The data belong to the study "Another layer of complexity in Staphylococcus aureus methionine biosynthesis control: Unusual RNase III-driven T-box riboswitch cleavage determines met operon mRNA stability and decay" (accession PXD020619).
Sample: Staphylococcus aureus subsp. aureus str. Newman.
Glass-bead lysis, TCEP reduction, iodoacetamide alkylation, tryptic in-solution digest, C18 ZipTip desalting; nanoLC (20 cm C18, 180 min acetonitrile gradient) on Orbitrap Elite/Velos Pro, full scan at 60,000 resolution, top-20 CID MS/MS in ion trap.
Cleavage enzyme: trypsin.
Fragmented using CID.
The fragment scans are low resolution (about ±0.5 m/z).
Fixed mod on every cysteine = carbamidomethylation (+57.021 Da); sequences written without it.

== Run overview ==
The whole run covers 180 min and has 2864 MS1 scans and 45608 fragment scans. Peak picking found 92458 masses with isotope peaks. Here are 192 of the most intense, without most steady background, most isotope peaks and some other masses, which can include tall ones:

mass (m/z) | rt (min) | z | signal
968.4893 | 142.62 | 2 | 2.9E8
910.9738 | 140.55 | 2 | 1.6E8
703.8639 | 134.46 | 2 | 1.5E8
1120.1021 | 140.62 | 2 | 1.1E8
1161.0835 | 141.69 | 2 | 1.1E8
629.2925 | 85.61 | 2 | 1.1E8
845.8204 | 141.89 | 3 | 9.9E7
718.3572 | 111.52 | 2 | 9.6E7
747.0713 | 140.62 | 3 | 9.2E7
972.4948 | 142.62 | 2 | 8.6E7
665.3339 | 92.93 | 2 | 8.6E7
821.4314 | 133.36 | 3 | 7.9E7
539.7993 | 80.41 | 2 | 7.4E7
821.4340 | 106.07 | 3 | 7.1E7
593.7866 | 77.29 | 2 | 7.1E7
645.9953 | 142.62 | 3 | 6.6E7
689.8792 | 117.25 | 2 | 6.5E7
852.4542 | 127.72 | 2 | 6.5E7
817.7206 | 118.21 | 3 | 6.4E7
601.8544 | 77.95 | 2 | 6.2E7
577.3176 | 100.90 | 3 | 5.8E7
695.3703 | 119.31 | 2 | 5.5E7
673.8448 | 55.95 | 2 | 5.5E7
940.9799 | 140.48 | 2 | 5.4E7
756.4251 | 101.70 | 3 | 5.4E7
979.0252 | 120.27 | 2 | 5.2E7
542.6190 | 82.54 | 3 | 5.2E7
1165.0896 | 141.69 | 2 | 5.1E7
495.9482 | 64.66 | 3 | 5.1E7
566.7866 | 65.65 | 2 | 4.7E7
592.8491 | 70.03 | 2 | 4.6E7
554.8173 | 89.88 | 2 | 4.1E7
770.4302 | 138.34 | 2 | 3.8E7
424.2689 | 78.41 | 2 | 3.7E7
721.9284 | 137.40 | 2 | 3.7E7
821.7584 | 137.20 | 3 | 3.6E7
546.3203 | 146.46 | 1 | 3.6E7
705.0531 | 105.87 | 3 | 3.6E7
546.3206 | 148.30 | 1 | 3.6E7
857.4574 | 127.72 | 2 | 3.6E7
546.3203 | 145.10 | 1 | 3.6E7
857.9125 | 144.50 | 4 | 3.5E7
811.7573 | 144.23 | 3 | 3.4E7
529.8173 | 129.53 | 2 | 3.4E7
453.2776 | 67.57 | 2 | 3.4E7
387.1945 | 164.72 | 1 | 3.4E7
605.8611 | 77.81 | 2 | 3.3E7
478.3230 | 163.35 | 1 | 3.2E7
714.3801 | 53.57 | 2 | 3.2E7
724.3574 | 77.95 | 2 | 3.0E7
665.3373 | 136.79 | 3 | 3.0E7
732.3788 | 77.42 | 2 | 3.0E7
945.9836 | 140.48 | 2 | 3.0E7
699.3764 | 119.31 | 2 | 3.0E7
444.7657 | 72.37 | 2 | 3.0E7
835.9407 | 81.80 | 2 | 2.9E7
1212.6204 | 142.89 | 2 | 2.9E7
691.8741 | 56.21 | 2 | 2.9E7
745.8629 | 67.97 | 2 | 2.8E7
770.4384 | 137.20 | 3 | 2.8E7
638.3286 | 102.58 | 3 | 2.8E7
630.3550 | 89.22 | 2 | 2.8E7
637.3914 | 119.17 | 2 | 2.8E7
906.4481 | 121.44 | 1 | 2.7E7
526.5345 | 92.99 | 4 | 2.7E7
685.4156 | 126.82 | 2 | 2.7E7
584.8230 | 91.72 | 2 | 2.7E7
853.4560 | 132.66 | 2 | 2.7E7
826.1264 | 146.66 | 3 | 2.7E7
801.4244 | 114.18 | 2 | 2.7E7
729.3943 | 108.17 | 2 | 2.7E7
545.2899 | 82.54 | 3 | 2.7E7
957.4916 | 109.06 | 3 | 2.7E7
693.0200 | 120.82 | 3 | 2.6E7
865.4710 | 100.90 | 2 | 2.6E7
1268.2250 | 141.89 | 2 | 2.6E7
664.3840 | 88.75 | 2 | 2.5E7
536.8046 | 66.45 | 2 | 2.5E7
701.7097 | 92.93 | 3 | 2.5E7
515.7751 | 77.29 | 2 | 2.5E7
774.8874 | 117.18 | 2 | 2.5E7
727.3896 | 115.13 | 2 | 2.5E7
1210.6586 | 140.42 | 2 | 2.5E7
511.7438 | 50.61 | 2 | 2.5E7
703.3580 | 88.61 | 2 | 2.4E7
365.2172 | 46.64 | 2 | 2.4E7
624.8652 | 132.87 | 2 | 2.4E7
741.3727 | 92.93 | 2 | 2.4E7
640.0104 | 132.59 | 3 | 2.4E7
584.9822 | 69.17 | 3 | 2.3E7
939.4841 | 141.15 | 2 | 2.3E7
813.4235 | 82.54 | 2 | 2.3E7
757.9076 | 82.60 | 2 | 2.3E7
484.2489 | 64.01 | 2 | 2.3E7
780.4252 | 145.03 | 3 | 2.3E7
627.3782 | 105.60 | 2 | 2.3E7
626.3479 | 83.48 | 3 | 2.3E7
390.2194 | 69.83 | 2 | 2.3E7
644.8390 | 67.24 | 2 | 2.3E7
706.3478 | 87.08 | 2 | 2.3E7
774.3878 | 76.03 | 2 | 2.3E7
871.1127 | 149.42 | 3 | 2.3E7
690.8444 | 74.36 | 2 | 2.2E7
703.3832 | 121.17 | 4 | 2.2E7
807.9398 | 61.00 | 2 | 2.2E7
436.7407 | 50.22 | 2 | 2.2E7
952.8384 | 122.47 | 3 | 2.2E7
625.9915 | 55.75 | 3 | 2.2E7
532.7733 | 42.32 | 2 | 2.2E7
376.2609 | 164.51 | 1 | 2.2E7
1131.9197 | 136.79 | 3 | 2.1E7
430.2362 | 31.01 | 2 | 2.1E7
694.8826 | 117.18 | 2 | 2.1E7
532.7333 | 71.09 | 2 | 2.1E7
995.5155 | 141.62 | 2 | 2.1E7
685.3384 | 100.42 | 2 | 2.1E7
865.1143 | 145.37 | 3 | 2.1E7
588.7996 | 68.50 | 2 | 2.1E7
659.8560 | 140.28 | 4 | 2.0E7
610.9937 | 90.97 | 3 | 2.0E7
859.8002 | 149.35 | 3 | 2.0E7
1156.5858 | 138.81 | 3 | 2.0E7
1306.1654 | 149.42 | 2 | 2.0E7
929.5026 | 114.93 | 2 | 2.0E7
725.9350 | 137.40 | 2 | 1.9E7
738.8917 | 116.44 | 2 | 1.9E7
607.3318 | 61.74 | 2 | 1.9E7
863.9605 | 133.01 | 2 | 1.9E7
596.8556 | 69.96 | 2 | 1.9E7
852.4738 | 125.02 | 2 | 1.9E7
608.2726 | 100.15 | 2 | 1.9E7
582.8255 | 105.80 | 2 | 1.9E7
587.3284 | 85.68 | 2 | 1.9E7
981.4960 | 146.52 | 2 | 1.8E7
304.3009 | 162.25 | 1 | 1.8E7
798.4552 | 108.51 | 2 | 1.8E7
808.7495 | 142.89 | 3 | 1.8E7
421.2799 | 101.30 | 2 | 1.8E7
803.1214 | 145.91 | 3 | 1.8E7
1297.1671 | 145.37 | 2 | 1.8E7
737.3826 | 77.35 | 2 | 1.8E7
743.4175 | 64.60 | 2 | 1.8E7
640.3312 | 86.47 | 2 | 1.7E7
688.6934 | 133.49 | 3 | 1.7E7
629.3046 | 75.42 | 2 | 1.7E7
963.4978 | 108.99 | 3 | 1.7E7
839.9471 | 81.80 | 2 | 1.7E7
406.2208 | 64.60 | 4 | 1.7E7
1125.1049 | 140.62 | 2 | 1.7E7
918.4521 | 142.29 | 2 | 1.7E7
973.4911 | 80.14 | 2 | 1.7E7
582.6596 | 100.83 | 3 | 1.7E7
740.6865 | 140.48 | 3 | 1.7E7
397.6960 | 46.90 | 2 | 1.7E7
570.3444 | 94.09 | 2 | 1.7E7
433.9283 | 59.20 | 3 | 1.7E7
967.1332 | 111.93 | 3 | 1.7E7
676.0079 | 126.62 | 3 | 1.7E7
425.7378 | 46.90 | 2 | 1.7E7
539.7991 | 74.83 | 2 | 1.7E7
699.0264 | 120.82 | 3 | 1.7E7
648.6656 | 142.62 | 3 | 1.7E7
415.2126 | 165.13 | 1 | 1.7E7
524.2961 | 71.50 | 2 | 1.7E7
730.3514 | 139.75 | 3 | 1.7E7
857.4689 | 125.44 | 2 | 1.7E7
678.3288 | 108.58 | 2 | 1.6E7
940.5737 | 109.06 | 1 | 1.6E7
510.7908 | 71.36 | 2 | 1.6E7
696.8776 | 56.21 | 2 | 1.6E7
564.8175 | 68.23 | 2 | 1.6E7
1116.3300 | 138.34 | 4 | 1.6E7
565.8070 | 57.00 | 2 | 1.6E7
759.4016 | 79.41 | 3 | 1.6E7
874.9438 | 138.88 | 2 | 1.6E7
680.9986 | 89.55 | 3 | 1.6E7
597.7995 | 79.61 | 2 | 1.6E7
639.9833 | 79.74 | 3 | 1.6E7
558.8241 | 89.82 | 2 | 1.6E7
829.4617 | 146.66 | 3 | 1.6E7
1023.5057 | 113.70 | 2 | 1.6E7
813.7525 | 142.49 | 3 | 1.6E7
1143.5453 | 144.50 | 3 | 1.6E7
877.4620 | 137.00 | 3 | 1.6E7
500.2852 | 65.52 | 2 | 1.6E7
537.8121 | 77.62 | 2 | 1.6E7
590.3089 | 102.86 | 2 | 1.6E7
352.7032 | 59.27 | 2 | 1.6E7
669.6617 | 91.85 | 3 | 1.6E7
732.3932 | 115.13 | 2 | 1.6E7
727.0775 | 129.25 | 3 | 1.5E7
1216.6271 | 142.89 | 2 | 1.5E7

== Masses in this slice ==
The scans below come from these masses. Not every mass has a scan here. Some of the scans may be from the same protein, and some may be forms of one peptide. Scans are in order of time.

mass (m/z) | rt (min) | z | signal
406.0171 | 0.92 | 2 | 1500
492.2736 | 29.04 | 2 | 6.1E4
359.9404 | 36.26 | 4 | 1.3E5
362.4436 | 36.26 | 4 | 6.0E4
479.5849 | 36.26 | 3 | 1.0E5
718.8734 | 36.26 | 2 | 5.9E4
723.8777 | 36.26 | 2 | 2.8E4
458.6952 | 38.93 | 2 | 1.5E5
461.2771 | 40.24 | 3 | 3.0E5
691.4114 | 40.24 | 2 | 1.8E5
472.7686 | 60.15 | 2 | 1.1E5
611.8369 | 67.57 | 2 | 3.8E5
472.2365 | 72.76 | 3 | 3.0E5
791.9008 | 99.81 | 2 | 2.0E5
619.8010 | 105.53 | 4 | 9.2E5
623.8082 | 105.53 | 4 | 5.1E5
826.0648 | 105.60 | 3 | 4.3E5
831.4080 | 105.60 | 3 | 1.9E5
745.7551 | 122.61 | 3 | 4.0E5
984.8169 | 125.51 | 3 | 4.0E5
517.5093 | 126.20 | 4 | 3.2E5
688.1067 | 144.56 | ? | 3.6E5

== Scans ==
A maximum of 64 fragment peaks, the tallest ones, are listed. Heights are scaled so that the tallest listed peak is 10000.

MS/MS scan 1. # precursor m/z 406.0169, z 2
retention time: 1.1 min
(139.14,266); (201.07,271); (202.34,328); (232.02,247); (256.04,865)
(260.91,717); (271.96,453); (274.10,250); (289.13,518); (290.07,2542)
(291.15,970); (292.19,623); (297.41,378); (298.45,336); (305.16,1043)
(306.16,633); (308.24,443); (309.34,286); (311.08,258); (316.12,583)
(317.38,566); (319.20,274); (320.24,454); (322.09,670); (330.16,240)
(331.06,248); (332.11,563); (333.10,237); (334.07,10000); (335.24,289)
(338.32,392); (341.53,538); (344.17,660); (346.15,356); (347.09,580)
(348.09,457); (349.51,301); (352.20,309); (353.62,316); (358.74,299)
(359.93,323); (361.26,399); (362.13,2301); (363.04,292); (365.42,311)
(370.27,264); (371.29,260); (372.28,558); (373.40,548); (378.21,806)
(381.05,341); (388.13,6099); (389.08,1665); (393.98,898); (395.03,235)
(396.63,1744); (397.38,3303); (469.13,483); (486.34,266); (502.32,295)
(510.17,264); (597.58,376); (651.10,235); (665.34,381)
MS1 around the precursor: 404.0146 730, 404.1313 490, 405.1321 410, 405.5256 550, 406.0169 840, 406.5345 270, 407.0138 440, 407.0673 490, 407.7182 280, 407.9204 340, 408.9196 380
Likeliest peptide: unknown

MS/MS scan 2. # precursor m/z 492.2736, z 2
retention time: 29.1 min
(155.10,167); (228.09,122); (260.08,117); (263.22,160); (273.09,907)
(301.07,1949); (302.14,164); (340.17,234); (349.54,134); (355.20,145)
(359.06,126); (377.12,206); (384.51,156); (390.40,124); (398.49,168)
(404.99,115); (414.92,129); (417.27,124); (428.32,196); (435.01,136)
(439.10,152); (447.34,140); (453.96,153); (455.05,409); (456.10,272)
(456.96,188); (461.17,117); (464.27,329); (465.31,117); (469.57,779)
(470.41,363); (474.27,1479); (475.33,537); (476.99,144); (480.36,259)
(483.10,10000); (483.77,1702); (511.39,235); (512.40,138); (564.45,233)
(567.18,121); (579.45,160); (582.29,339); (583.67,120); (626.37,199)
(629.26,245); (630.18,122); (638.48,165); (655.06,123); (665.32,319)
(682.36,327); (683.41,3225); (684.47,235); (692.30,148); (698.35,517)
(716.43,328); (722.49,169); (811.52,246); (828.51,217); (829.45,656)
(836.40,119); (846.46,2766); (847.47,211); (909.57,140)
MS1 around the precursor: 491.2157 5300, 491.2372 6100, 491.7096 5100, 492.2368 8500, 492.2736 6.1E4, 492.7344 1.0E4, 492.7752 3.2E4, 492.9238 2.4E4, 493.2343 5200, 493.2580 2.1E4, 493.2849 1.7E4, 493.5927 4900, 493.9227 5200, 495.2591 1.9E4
Likeliest peptide: HYTVQSLK[Label:13C(6)15N(2)] [99%]
Protein: Uncharacterized protein (NWMN_0711, A0A0H3KF44)
What each peak is: a2 at 273.09, b2 at 301.07, y5-H2O at 564.45, y5 at 582.29, b5 at 629.26, b5 isotope at 630.18, y6-H2O at 665.32, y6 at 683.41, y6 isotope at 684.47, b6-H2O at 698.35, b6 at 716.43, b7-H2O at 811.52, y7-H2O at 828.51, y7 at 846.46, y7 isotope at 847.47

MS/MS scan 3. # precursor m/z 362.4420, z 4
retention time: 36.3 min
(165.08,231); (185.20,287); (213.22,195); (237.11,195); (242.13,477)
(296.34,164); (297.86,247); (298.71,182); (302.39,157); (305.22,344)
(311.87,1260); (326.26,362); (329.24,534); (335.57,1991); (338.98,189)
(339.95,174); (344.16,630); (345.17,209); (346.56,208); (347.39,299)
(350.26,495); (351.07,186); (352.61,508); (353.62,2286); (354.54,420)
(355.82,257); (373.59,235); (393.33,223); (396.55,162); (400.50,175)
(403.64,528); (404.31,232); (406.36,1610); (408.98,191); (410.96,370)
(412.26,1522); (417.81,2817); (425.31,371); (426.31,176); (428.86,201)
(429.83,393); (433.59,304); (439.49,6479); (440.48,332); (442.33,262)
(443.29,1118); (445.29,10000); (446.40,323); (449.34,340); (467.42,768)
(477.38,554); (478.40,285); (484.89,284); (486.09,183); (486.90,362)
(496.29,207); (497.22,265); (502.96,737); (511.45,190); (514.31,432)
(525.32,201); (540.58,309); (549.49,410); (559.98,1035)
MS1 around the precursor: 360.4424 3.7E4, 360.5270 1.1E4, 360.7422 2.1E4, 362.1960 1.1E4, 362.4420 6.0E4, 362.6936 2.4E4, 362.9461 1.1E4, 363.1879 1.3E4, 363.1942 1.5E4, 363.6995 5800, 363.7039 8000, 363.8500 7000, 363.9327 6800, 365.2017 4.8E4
Likeliest peptide: IVHEAFHVANSGR[Label:13C(6)15N(4)] [99%]
Protein: Acetolactate synthase (ilvB, A0A0H3K9N7)
What each peak is: y2 at 242.13, b8+++ at 311.87, y3 at 329.24, b9+++ at 335.57, b3 at 350.26, y11+++ at 412.26, b7++ at 417.81, y4 at 443.29, y12+++ at 445.29, y5-H2O at 496.29, y5 at 514.31, b10++ at 559.98

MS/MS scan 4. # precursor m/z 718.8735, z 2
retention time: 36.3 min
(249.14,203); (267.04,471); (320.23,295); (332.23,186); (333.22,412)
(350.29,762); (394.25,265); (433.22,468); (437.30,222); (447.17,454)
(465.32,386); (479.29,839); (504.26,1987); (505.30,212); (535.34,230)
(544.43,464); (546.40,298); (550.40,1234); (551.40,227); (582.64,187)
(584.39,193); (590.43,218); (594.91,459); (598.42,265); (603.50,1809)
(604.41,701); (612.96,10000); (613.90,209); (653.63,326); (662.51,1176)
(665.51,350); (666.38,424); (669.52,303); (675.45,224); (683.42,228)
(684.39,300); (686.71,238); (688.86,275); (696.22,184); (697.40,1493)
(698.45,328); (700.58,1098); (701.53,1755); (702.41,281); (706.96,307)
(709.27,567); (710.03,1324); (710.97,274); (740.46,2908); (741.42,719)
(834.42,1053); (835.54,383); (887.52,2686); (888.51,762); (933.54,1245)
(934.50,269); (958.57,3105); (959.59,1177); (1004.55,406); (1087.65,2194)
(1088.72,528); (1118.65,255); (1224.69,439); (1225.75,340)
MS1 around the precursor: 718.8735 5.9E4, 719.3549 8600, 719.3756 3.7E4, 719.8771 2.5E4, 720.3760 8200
Compared with scan 3, this peptide measures about 10.01 Da lighter. The peaks in common include scan 3's b3. Moved by the same mass: that scan's y4 to 433.22, y5 to 504.26.
Likeliest peptide: IVHEAFHVANSGR [99%]
Protein: Acetolactate synthase (ilvB, A0A0H3K9N7)
What each peak is: b3-H2O at 332.23, b3 at 350.29, y4 at 433.22, b4 at 479.29, y5 at 504.26, y5 isotope at 505.30, y10++ at 544.43, b5 at 550.40, b5 isotope at 551.40, y6 or b11++ at 603.50, y11++ at 612.96, y12++ at 662.51, b6 at 697.40, b6 isotope at 698.45, prec-H2O++ at 710.03, y7 at 740.46, y7 isotope at 741.42, b7 at 834.42, b7 isotope at 835.54, y8 at 887.52, y8 isotope at 888.51, b8 at 933.54, b8 isotope at 934.50, y9 at 958.57, y9 isotope at 959.59, b9 at 1004.55, y10 at 1087.65, y10 isotope at 1088.72, b10 at 1118.65, y11 at 1224.69, y11 isotope at 1225.75

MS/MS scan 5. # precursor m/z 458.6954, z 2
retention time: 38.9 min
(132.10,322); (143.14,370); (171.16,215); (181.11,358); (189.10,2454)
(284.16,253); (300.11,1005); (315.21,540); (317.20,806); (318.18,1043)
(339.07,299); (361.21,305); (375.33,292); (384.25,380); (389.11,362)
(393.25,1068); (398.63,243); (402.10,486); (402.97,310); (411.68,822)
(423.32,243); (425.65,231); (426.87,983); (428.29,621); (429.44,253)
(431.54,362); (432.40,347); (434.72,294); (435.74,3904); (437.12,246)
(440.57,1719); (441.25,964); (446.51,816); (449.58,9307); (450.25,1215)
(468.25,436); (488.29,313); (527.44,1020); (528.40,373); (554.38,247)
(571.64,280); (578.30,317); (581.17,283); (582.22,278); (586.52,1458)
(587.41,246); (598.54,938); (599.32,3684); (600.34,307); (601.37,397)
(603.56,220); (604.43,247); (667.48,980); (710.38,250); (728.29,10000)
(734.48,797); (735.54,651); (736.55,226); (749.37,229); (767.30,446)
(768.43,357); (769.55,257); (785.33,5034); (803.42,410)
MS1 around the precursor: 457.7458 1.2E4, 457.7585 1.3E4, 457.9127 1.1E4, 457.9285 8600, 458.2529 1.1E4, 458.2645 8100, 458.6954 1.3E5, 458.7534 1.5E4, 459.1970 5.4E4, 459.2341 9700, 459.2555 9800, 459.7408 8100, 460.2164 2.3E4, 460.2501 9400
Likeliest peptide: SNHEMEGL [99%]
Protein: Acetolactate synthase (ilvB, A0A0H3K9N7)
What each peak is: y1 at 132.10, y2-H2O at 171.16, y2 at 189.10, b5++ or y3-H2O at 300.11, y3 at 318.18, b3 at 339.07, b7++ at 393.25, prec-H2O++ at 449.58, b4 at 468.25, y5 at 578.30, b5-H2O at 581.17, b5 at 599.32, b5 isotope at 600.34, b6-H2O at 710.38, b6 at 728.29, b7-H2O at 767.30, b7 at 785.33

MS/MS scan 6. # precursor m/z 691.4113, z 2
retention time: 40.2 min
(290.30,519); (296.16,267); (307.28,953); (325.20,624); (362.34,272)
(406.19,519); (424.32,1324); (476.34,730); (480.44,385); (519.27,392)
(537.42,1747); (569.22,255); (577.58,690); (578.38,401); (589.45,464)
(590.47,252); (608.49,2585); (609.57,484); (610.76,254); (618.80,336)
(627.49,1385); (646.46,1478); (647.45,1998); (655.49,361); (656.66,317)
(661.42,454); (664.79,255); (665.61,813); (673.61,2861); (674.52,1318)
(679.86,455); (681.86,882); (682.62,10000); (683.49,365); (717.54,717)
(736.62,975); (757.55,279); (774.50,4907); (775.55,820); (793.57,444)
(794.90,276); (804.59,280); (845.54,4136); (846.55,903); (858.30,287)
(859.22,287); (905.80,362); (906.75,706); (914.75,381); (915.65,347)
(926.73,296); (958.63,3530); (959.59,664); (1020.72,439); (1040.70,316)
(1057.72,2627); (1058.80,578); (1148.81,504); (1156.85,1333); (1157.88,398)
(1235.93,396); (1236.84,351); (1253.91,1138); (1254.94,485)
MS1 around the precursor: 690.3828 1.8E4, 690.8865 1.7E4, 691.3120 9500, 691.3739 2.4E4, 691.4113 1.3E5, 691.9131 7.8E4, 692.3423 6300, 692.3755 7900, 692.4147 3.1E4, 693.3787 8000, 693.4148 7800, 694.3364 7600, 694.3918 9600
Likeliest peptide: KPVVLAGAGINQSK [99%]
Protein: Acetolactate synthase (ilvB, A0A0H3K9N7)
What each peak is: b3-H2O at 307.28, y3 at 362.34, b4 at 424.32, y4 at 476.34, b5 at 537.42, y5 at 589.45, b6 at 608.49, b6 isotope at 609.57, y13++ at 627.49, y6 at 646.46, b7-H2O at 647.45, b7 at 665.61, prec-H2O++ at 682.62, y7 at 717.54, b8 at 736.62, y8-NH3 at 757.55, y8 at 774.50, b9 at 793.57, y9 at 845.54, y9 isotope at 846.55, b10 at 906.75, y10 at 958.63, y10 isotope at 959.59, b11 at 1020.72, y11-NH3 at 1040.70, y11 at 1057.72, y11 isotope at 1058.80, b12 at 1148.81, y12 at 1156.85, y12 isotope at 1157.88, y13 at 1253.91, y13 isotope at 1254.94

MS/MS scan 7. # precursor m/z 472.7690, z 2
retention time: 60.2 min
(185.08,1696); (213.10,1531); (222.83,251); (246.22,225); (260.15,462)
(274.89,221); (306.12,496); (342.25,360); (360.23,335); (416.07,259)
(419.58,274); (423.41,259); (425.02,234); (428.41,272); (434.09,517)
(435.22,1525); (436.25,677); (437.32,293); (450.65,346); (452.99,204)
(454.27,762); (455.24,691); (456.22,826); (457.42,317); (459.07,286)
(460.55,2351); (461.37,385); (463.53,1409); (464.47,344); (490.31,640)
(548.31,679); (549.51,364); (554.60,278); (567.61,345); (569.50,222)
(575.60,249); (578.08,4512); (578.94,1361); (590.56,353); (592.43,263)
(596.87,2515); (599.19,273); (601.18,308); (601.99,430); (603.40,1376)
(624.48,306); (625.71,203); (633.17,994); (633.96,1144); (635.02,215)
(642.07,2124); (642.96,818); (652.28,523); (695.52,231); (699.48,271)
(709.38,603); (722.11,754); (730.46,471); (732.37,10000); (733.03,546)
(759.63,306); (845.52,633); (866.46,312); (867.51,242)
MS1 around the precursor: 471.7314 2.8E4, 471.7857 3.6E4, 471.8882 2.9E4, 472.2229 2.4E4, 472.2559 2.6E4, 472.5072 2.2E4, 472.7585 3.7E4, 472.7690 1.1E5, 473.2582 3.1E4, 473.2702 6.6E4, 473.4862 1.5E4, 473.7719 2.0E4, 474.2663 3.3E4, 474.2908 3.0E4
Likeliest peptide: VIEIDEVK [99%]
Protein: Uncharacterized protein (NWMN_2584, A0A0H3KAS3)
What each peak is: a2 at 185.08, b2 at 213.10, y2 at 246.22, b3 at 342.25, y4 at 490.31, y5 at 603.40, b6 at 699.48, y6 at 732.37, y7 at 845.52

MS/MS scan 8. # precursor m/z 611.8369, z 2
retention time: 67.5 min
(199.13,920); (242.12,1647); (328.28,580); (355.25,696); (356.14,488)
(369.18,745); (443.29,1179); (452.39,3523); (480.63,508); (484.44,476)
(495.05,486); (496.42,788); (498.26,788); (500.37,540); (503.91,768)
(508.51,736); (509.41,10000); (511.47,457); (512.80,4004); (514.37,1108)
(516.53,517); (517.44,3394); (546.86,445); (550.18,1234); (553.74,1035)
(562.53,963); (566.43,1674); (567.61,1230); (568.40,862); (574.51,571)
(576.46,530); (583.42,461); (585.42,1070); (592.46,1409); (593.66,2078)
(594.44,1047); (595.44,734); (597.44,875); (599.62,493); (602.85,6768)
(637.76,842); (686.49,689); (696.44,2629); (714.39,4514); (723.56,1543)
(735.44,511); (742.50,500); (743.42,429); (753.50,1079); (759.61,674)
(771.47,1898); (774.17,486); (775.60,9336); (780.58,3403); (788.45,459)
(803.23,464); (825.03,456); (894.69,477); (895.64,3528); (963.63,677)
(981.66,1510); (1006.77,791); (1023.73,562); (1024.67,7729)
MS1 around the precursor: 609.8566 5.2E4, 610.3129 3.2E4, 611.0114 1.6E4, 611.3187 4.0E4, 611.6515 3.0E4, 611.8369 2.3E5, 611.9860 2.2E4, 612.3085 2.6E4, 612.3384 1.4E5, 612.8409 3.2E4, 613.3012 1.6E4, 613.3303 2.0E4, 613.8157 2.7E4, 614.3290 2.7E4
Likeliest peptide: VVEDGLTGPIGR[Label:13C(6)15N(4)] [99%]
Protein: Aspartate--tRNA ligase (aspS, A6QHH2)
What each peak is: b2 at 199.13, y2 at 242.12, b3 at 328.28, y3 at 355.25, b4 at 443.29, y4 at 452.39, b5 at 500.37, y5 at 509.41, y10++ at 512.80, y11++ at 562.53, a6 at 585.42, y6-H2O at 592.46, prec-H2O++ at 602.85, a7 at 686.49, b7-H2O at 696.44, b7 at 714.39, y7 at 723.56, b8-H2O at 753.50, b8 at 771.47, y8 at 780.58, y9 at 895.64, b10-H2O at 963.63, b10 at 981.66, y10 at 1024.67

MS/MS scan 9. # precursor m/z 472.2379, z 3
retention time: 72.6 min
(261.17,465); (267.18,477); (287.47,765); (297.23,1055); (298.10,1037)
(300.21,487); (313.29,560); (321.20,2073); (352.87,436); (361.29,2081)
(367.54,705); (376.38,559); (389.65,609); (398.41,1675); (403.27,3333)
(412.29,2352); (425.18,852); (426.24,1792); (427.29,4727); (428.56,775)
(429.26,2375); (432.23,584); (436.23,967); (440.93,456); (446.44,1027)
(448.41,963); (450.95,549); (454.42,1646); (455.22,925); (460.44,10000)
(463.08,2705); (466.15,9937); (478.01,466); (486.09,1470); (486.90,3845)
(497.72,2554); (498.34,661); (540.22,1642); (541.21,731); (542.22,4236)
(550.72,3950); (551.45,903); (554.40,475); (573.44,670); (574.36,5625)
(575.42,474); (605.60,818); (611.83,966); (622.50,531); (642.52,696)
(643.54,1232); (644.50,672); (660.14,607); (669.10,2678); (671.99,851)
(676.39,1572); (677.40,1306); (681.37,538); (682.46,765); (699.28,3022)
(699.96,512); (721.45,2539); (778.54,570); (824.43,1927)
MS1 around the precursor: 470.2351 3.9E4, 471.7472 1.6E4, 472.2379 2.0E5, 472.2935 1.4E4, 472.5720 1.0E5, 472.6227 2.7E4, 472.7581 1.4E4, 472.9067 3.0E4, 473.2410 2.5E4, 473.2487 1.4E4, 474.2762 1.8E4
Likeliest peptide: QWQDK[Label:13C(6)15N(2)]FFNQR[Label:13C(6)15N(4)] [99%]
Protein: Acetolactate synthase (ilvB, A0A0H3K9N7)
What each peak is: b2-H2O at 297.23, y2 at 313.29, y5++ at 361.29, b6-H2O++ at 412.29, b3-H2O at 425.18, b3-NH3 at 426.24, y3 at 427.29, y6++ at 429.26, y7++ at 486.90, b4-H2O at 540.22, y8++ at 550.72, y4 at 574.36, y4 isotope at 575.42, b5-H2O at 676.39, y5 at 721.45

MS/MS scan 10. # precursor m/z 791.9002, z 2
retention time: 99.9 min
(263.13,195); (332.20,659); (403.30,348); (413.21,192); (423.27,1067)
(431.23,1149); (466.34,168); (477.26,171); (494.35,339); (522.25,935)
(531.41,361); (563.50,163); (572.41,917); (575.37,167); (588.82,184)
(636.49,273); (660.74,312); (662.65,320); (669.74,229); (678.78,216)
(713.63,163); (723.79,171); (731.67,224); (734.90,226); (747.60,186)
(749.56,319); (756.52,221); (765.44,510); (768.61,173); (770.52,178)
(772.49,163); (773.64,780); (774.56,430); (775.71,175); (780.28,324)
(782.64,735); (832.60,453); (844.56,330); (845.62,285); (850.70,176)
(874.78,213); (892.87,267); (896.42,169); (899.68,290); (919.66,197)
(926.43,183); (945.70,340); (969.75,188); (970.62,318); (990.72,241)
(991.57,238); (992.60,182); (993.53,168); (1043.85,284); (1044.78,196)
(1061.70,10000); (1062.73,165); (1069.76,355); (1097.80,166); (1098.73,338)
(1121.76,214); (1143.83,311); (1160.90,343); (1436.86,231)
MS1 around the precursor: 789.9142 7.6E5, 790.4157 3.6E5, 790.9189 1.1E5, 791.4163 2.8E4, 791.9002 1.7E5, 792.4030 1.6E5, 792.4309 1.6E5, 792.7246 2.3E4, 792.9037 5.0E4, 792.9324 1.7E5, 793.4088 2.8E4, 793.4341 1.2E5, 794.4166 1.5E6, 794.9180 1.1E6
Likeliest peptide: FDCVPSQLNYVIK [99%]
Protein: Transcriptional regulator CtsR (ctsR, Q99W81)
What each peak is: b3 at 423.27, a4 at 494.35, b4 at 522.25, y9++ at 531.41, y5 at 636.49, y6 at 749.56, y9 at 1061.70, y9 isotope at 1062.73, y10-NH3 at 1143.83, y10 at 1160.90, b12 at 1436.86

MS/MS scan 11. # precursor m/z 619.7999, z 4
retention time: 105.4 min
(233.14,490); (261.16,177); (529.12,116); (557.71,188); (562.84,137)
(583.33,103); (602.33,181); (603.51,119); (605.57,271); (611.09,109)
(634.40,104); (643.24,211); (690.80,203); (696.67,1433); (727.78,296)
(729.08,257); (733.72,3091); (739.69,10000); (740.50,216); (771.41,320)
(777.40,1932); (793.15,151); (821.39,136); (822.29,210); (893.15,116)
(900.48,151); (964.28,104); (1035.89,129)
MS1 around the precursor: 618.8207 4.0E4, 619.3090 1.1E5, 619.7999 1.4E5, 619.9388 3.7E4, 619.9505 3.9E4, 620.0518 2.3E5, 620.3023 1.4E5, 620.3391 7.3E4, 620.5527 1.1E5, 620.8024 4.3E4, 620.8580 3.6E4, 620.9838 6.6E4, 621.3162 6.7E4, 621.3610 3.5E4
Likeliest peptide: FLECLNDKNVETIEHSDWVK [99%]
Protein: Acetolactate synthase (ilvB, A0A0H3K9N7)
What each peak is: a2 at 233.14, y15+++ at 605.57, y16+++ at 643.24, y17+++ at 696.67, y12++ at 729.08, y18-H2O+++ at 733.72, y18+++ at 739.69, y6 at 771.41, b6 at 777.40

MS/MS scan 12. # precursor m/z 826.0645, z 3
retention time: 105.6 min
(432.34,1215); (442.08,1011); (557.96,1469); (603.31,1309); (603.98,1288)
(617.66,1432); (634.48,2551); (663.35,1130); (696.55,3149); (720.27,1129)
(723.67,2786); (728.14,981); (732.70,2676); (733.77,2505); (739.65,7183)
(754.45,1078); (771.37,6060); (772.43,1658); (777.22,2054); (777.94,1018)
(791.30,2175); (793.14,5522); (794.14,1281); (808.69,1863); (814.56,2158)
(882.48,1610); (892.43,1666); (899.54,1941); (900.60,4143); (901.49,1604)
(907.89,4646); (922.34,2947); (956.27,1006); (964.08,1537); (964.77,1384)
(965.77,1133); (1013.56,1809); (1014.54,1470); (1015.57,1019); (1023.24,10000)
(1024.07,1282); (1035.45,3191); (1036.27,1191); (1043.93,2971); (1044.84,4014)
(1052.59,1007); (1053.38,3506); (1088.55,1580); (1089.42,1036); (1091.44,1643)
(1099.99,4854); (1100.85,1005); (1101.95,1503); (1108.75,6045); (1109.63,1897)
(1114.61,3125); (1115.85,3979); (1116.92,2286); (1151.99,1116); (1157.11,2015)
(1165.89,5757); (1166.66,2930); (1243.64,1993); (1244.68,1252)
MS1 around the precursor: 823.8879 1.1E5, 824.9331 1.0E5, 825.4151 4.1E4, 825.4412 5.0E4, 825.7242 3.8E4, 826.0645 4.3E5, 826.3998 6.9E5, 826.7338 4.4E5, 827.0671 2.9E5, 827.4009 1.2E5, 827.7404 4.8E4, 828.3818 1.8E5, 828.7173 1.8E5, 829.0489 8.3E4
Same neutral mass as scan 11, in a different charge state and at about the same time. Shared peaks include that scan's y6, y17+++ and y18+++.
Likeliest peptide: FLECLNDKNVETIEHSDWVK [99%]
Protein: Acetolactate synthase (ilvB, A0A0H3K9N7)
What each peak is: y3 at 432.34, y9++ at 557.96, b10++ at 617.66, y5 at 634.48, b5 at 663.35, y17+++ at 696.55, b12++ at 732.70, y18+++ at 739.65, y6-NH3 at 754.45, y6 at 771.37, y6 isotope at 772.43, y13++ at 793.14, y7-H2O at 882.48, b7 at 892.43, y7 at 900.60, y7 isotope at 901.49, y15++ at 907.89, b15++ at 922.34, y16++ at 964.08, y8 at 1013.56, y8 isotope at 1014.54, b17++ at 1023.24, y18++ at 1108.75, y9 at 1114.61, b18++ at 1115.85, b19++ at 1165.89, y10 at 1243.64, y10 isotope at 1244.68

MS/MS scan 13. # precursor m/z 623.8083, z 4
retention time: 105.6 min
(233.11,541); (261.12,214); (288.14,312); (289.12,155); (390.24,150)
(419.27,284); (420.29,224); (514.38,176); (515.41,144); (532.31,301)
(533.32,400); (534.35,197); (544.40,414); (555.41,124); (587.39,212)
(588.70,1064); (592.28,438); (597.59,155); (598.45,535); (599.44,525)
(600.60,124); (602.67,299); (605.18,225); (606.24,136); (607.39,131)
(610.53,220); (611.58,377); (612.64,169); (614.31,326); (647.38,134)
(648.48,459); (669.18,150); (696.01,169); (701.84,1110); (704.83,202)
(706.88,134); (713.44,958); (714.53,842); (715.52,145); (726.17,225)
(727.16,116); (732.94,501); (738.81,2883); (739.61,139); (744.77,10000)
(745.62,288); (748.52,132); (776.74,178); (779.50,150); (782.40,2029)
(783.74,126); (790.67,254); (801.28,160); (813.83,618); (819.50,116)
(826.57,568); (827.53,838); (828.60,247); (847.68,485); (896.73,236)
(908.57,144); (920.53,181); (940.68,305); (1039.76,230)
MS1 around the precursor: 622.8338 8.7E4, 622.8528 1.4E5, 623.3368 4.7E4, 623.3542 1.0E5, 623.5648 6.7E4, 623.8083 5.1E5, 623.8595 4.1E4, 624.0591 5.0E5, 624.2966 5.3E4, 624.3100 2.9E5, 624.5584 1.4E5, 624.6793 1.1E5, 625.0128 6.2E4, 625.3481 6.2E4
Likeliest peptide: FLECLNDK[Label:13C(6)15N(2)]NVETIEHSDWVK[Label:13C(6)15N(2)] [99%]
Protein: Acetolactate synthase (ilvB, A0A0H3K9N7)
What each peak is: a2 at 233.11, b2 at 261.12, b4-H2O at 532.31, y17+++ at 701.84, y12++ at 732.94, y18-H2O+++ at 738.81, y18+++ at 744.77, y19+++ at 782.40

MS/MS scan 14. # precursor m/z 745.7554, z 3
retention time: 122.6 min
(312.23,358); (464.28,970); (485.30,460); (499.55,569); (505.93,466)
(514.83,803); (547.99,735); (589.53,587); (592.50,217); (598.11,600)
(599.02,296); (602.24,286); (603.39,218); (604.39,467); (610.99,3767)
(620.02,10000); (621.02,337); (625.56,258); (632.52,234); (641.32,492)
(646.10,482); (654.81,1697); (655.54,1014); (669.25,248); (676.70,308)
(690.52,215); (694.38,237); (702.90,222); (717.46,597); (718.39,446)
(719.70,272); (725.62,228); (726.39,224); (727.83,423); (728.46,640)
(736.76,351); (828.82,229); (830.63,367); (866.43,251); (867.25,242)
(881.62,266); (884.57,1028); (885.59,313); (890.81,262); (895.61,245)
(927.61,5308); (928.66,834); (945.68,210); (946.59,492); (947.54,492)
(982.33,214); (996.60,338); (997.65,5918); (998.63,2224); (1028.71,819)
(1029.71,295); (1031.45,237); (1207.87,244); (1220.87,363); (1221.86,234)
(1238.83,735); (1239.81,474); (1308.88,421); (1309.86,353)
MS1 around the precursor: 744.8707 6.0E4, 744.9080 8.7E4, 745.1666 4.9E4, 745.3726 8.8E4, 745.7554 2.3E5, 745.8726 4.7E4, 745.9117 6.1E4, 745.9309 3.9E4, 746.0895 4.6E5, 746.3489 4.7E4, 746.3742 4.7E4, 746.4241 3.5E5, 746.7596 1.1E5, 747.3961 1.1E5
Likeliest peptide: VINHYGSLIPLTPLDNSLLR [99%]
Protein: Uncharacterized protein (NWMN_0925, A0A0H3K807)
What each peak is: b4 at 464.28, y9++ at 514.83, b10++ at 547.99, b11++ at 604.39, y11-H2O++ at 610.99, y11++ at 620.02, b12++ at 654.81, y12++ at 676.70, y6 at 717.46, y7 at 830.63, b8 at 884.57, b8 isotope at 885.59, y8 at 927.61, y8 isotope at 928.66, b9 at 997.65, b9 isotope at 998.63, y9 at 1028.71, y9 isotope at 1029.71, b11 at 1207.87, y11 at 1238.83, y11 isotope at 1239.81, b12 at 1308.88, b12 isotope at 1309.86

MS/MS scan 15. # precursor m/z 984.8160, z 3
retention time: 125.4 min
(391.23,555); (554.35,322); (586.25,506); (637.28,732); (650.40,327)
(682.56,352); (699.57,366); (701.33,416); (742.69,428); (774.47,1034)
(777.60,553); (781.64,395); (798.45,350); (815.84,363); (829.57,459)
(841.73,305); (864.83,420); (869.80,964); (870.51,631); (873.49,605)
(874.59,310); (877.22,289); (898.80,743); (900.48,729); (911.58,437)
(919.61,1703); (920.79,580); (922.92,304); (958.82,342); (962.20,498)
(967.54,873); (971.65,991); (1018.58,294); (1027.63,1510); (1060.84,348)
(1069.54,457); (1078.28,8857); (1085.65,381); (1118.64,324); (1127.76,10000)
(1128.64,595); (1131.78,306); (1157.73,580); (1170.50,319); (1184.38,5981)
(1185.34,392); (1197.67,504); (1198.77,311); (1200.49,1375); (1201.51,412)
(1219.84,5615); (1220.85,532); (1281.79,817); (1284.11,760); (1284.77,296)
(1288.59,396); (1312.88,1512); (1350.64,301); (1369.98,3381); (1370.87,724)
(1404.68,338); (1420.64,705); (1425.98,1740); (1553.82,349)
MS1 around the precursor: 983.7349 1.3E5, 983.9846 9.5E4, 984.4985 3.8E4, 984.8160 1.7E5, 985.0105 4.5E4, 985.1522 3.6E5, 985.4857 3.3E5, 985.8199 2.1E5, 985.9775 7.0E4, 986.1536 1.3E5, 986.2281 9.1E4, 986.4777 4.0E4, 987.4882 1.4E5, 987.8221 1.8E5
Likeliest peptide: ITNGEAIVTTDVGQHQMWAAQFYPFK [99%]
Protein: Acetolactate synthase (ilvB, A0A0H3K9N7)
What each peak is: y3 at 391.23, y4 at 554.35, b6 at 586.25, b7 at 699.57, y12++ at 777.60, b8 at 798.45, y6 at 829.57, y13++ at 841.73, y14++ or y23-H2O+++ at 869.80, b17++ at 898.80, y7 at 900.48, y15++ at 919.61, y8 at 971.65, y18++ at 1078.28, y19++ at 1127.76, y9 at 1157.73, y20++ at 1184.38, b12-NH3 at 1197.67, b12-NH3 isotope at 1198.77, b22++ at 1200.49, y21++ at 1219.84, b23++ at 1281.79, y10 at 1288.59, y23++ at 1312.88, y24++ at 1369.98, y12 at 1553.82

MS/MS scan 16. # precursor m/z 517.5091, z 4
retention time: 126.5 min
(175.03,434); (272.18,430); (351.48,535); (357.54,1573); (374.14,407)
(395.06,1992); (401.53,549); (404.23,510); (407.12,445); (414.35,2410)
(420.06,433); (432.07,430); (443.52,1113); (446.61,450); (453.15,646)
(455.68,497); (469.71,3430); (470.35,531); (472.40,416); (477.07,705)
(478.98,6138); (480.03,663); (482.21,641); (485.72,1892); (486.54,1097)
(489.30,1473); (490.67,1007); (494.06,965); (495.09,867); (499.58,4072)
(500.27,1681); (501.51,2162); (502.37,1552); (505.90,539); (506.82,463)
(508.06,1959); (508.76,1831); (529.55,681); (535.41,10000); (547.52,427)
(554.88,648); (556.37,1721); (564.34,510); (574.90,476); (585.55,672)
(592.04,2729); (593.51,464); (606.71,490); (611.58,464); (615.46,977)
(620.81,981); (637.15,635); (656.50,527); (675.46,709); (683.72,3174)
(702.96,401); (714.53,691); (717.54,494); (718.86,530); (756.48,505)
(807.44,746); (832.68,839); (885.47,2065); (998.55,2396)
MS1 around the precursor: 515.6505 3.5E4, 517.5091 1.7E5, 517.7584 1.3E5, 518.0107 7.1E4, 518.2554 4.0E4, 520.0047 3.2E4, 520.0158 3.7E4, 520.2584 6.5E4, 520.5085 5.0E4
Likeliest peptide: no reliable match

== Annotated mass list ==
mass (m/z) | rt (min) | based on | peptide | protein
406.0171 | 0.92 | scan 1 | unknown | -
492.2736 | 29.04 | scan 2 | HYTVQSLK[Label:13C(6)15N(2)] | Uncharacterized protein (A0A0H3KF44)
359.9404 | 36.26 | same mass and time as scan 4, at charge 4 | IVHEAFHVANSGR | ilvB
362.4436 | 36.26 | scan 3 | IVHEAFHVANSGR[Label:13C(6)15N(4)] | ilvB
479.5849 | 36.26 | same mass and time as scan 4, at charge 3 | IVHEAFHVANSGR | ilvB
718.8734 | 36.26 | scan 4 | IVHEAFHVANSGR | ilvB
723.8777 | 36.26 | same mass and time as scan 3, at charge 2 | IVHEAFHVANSGR[Label:13C(6)15N(4)] | ilvB
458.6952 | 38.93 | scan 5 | SNHEMEGL | ilvB
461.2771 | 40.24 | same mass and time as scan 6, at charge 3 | KPVVLAGAGINQSK | ilvB
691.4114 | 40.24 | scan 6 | KPVVLAGAGINQSK | ilvB
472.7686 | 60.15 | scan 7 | VIEIDEVK | Uncharacterized protein (A0A0H3KAS3)
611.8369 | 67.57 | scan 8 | VVEDGLTGPIGR[Label:13C(6)15N(4)] | aspS
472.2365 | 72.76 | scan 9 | QWQDK[Label:13C(6)15N(2)]FFNQR[Label:13C(6)15N(4)] | ilvB
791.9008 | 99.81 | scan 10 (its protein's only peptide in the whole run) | FDCVPSQLNYVIK | ctsR (rests on one peptide)
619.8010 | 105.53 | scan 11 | FLECLNDKNVETIEHSDWVK | ilvB
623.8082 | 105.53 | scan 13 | FLECLNDK[Label:13C(6)15N(2)]NVETIEHSDWVK[Label:13C(6)15N(2)] | ilvB
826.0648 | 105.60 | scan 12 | FLECLNDKNVETIEHSDWVK | ilvB
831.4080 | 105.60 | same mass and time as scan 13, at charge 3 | FLECLNDK[Label:13C(6)15N(2)]NVETIEHSDWVK[Label:13C(6)15N(2)] | ilvB
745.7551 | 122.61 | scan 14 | VINHYGSLIPLTPLDNSLLR | Uncharacterized protein (A0A0H3K807)
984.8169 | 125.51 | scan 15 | ITNGEAIVTTDVGQHQMWAAQFYPFK | ilvB
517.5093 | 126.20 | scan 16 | unknown | -
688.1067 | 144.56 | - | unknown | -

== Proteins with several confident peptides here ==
- Scans 3, 4, 5, 6, 9, 11, 12, 13 and 15: 6 peptides of Acetolactate synthase (ilvB, A0A0H3K9N7). These scans cover residues 171-183, 236-249, 355-374, 407-432, 506-515 and 582-589 of its 589 residues.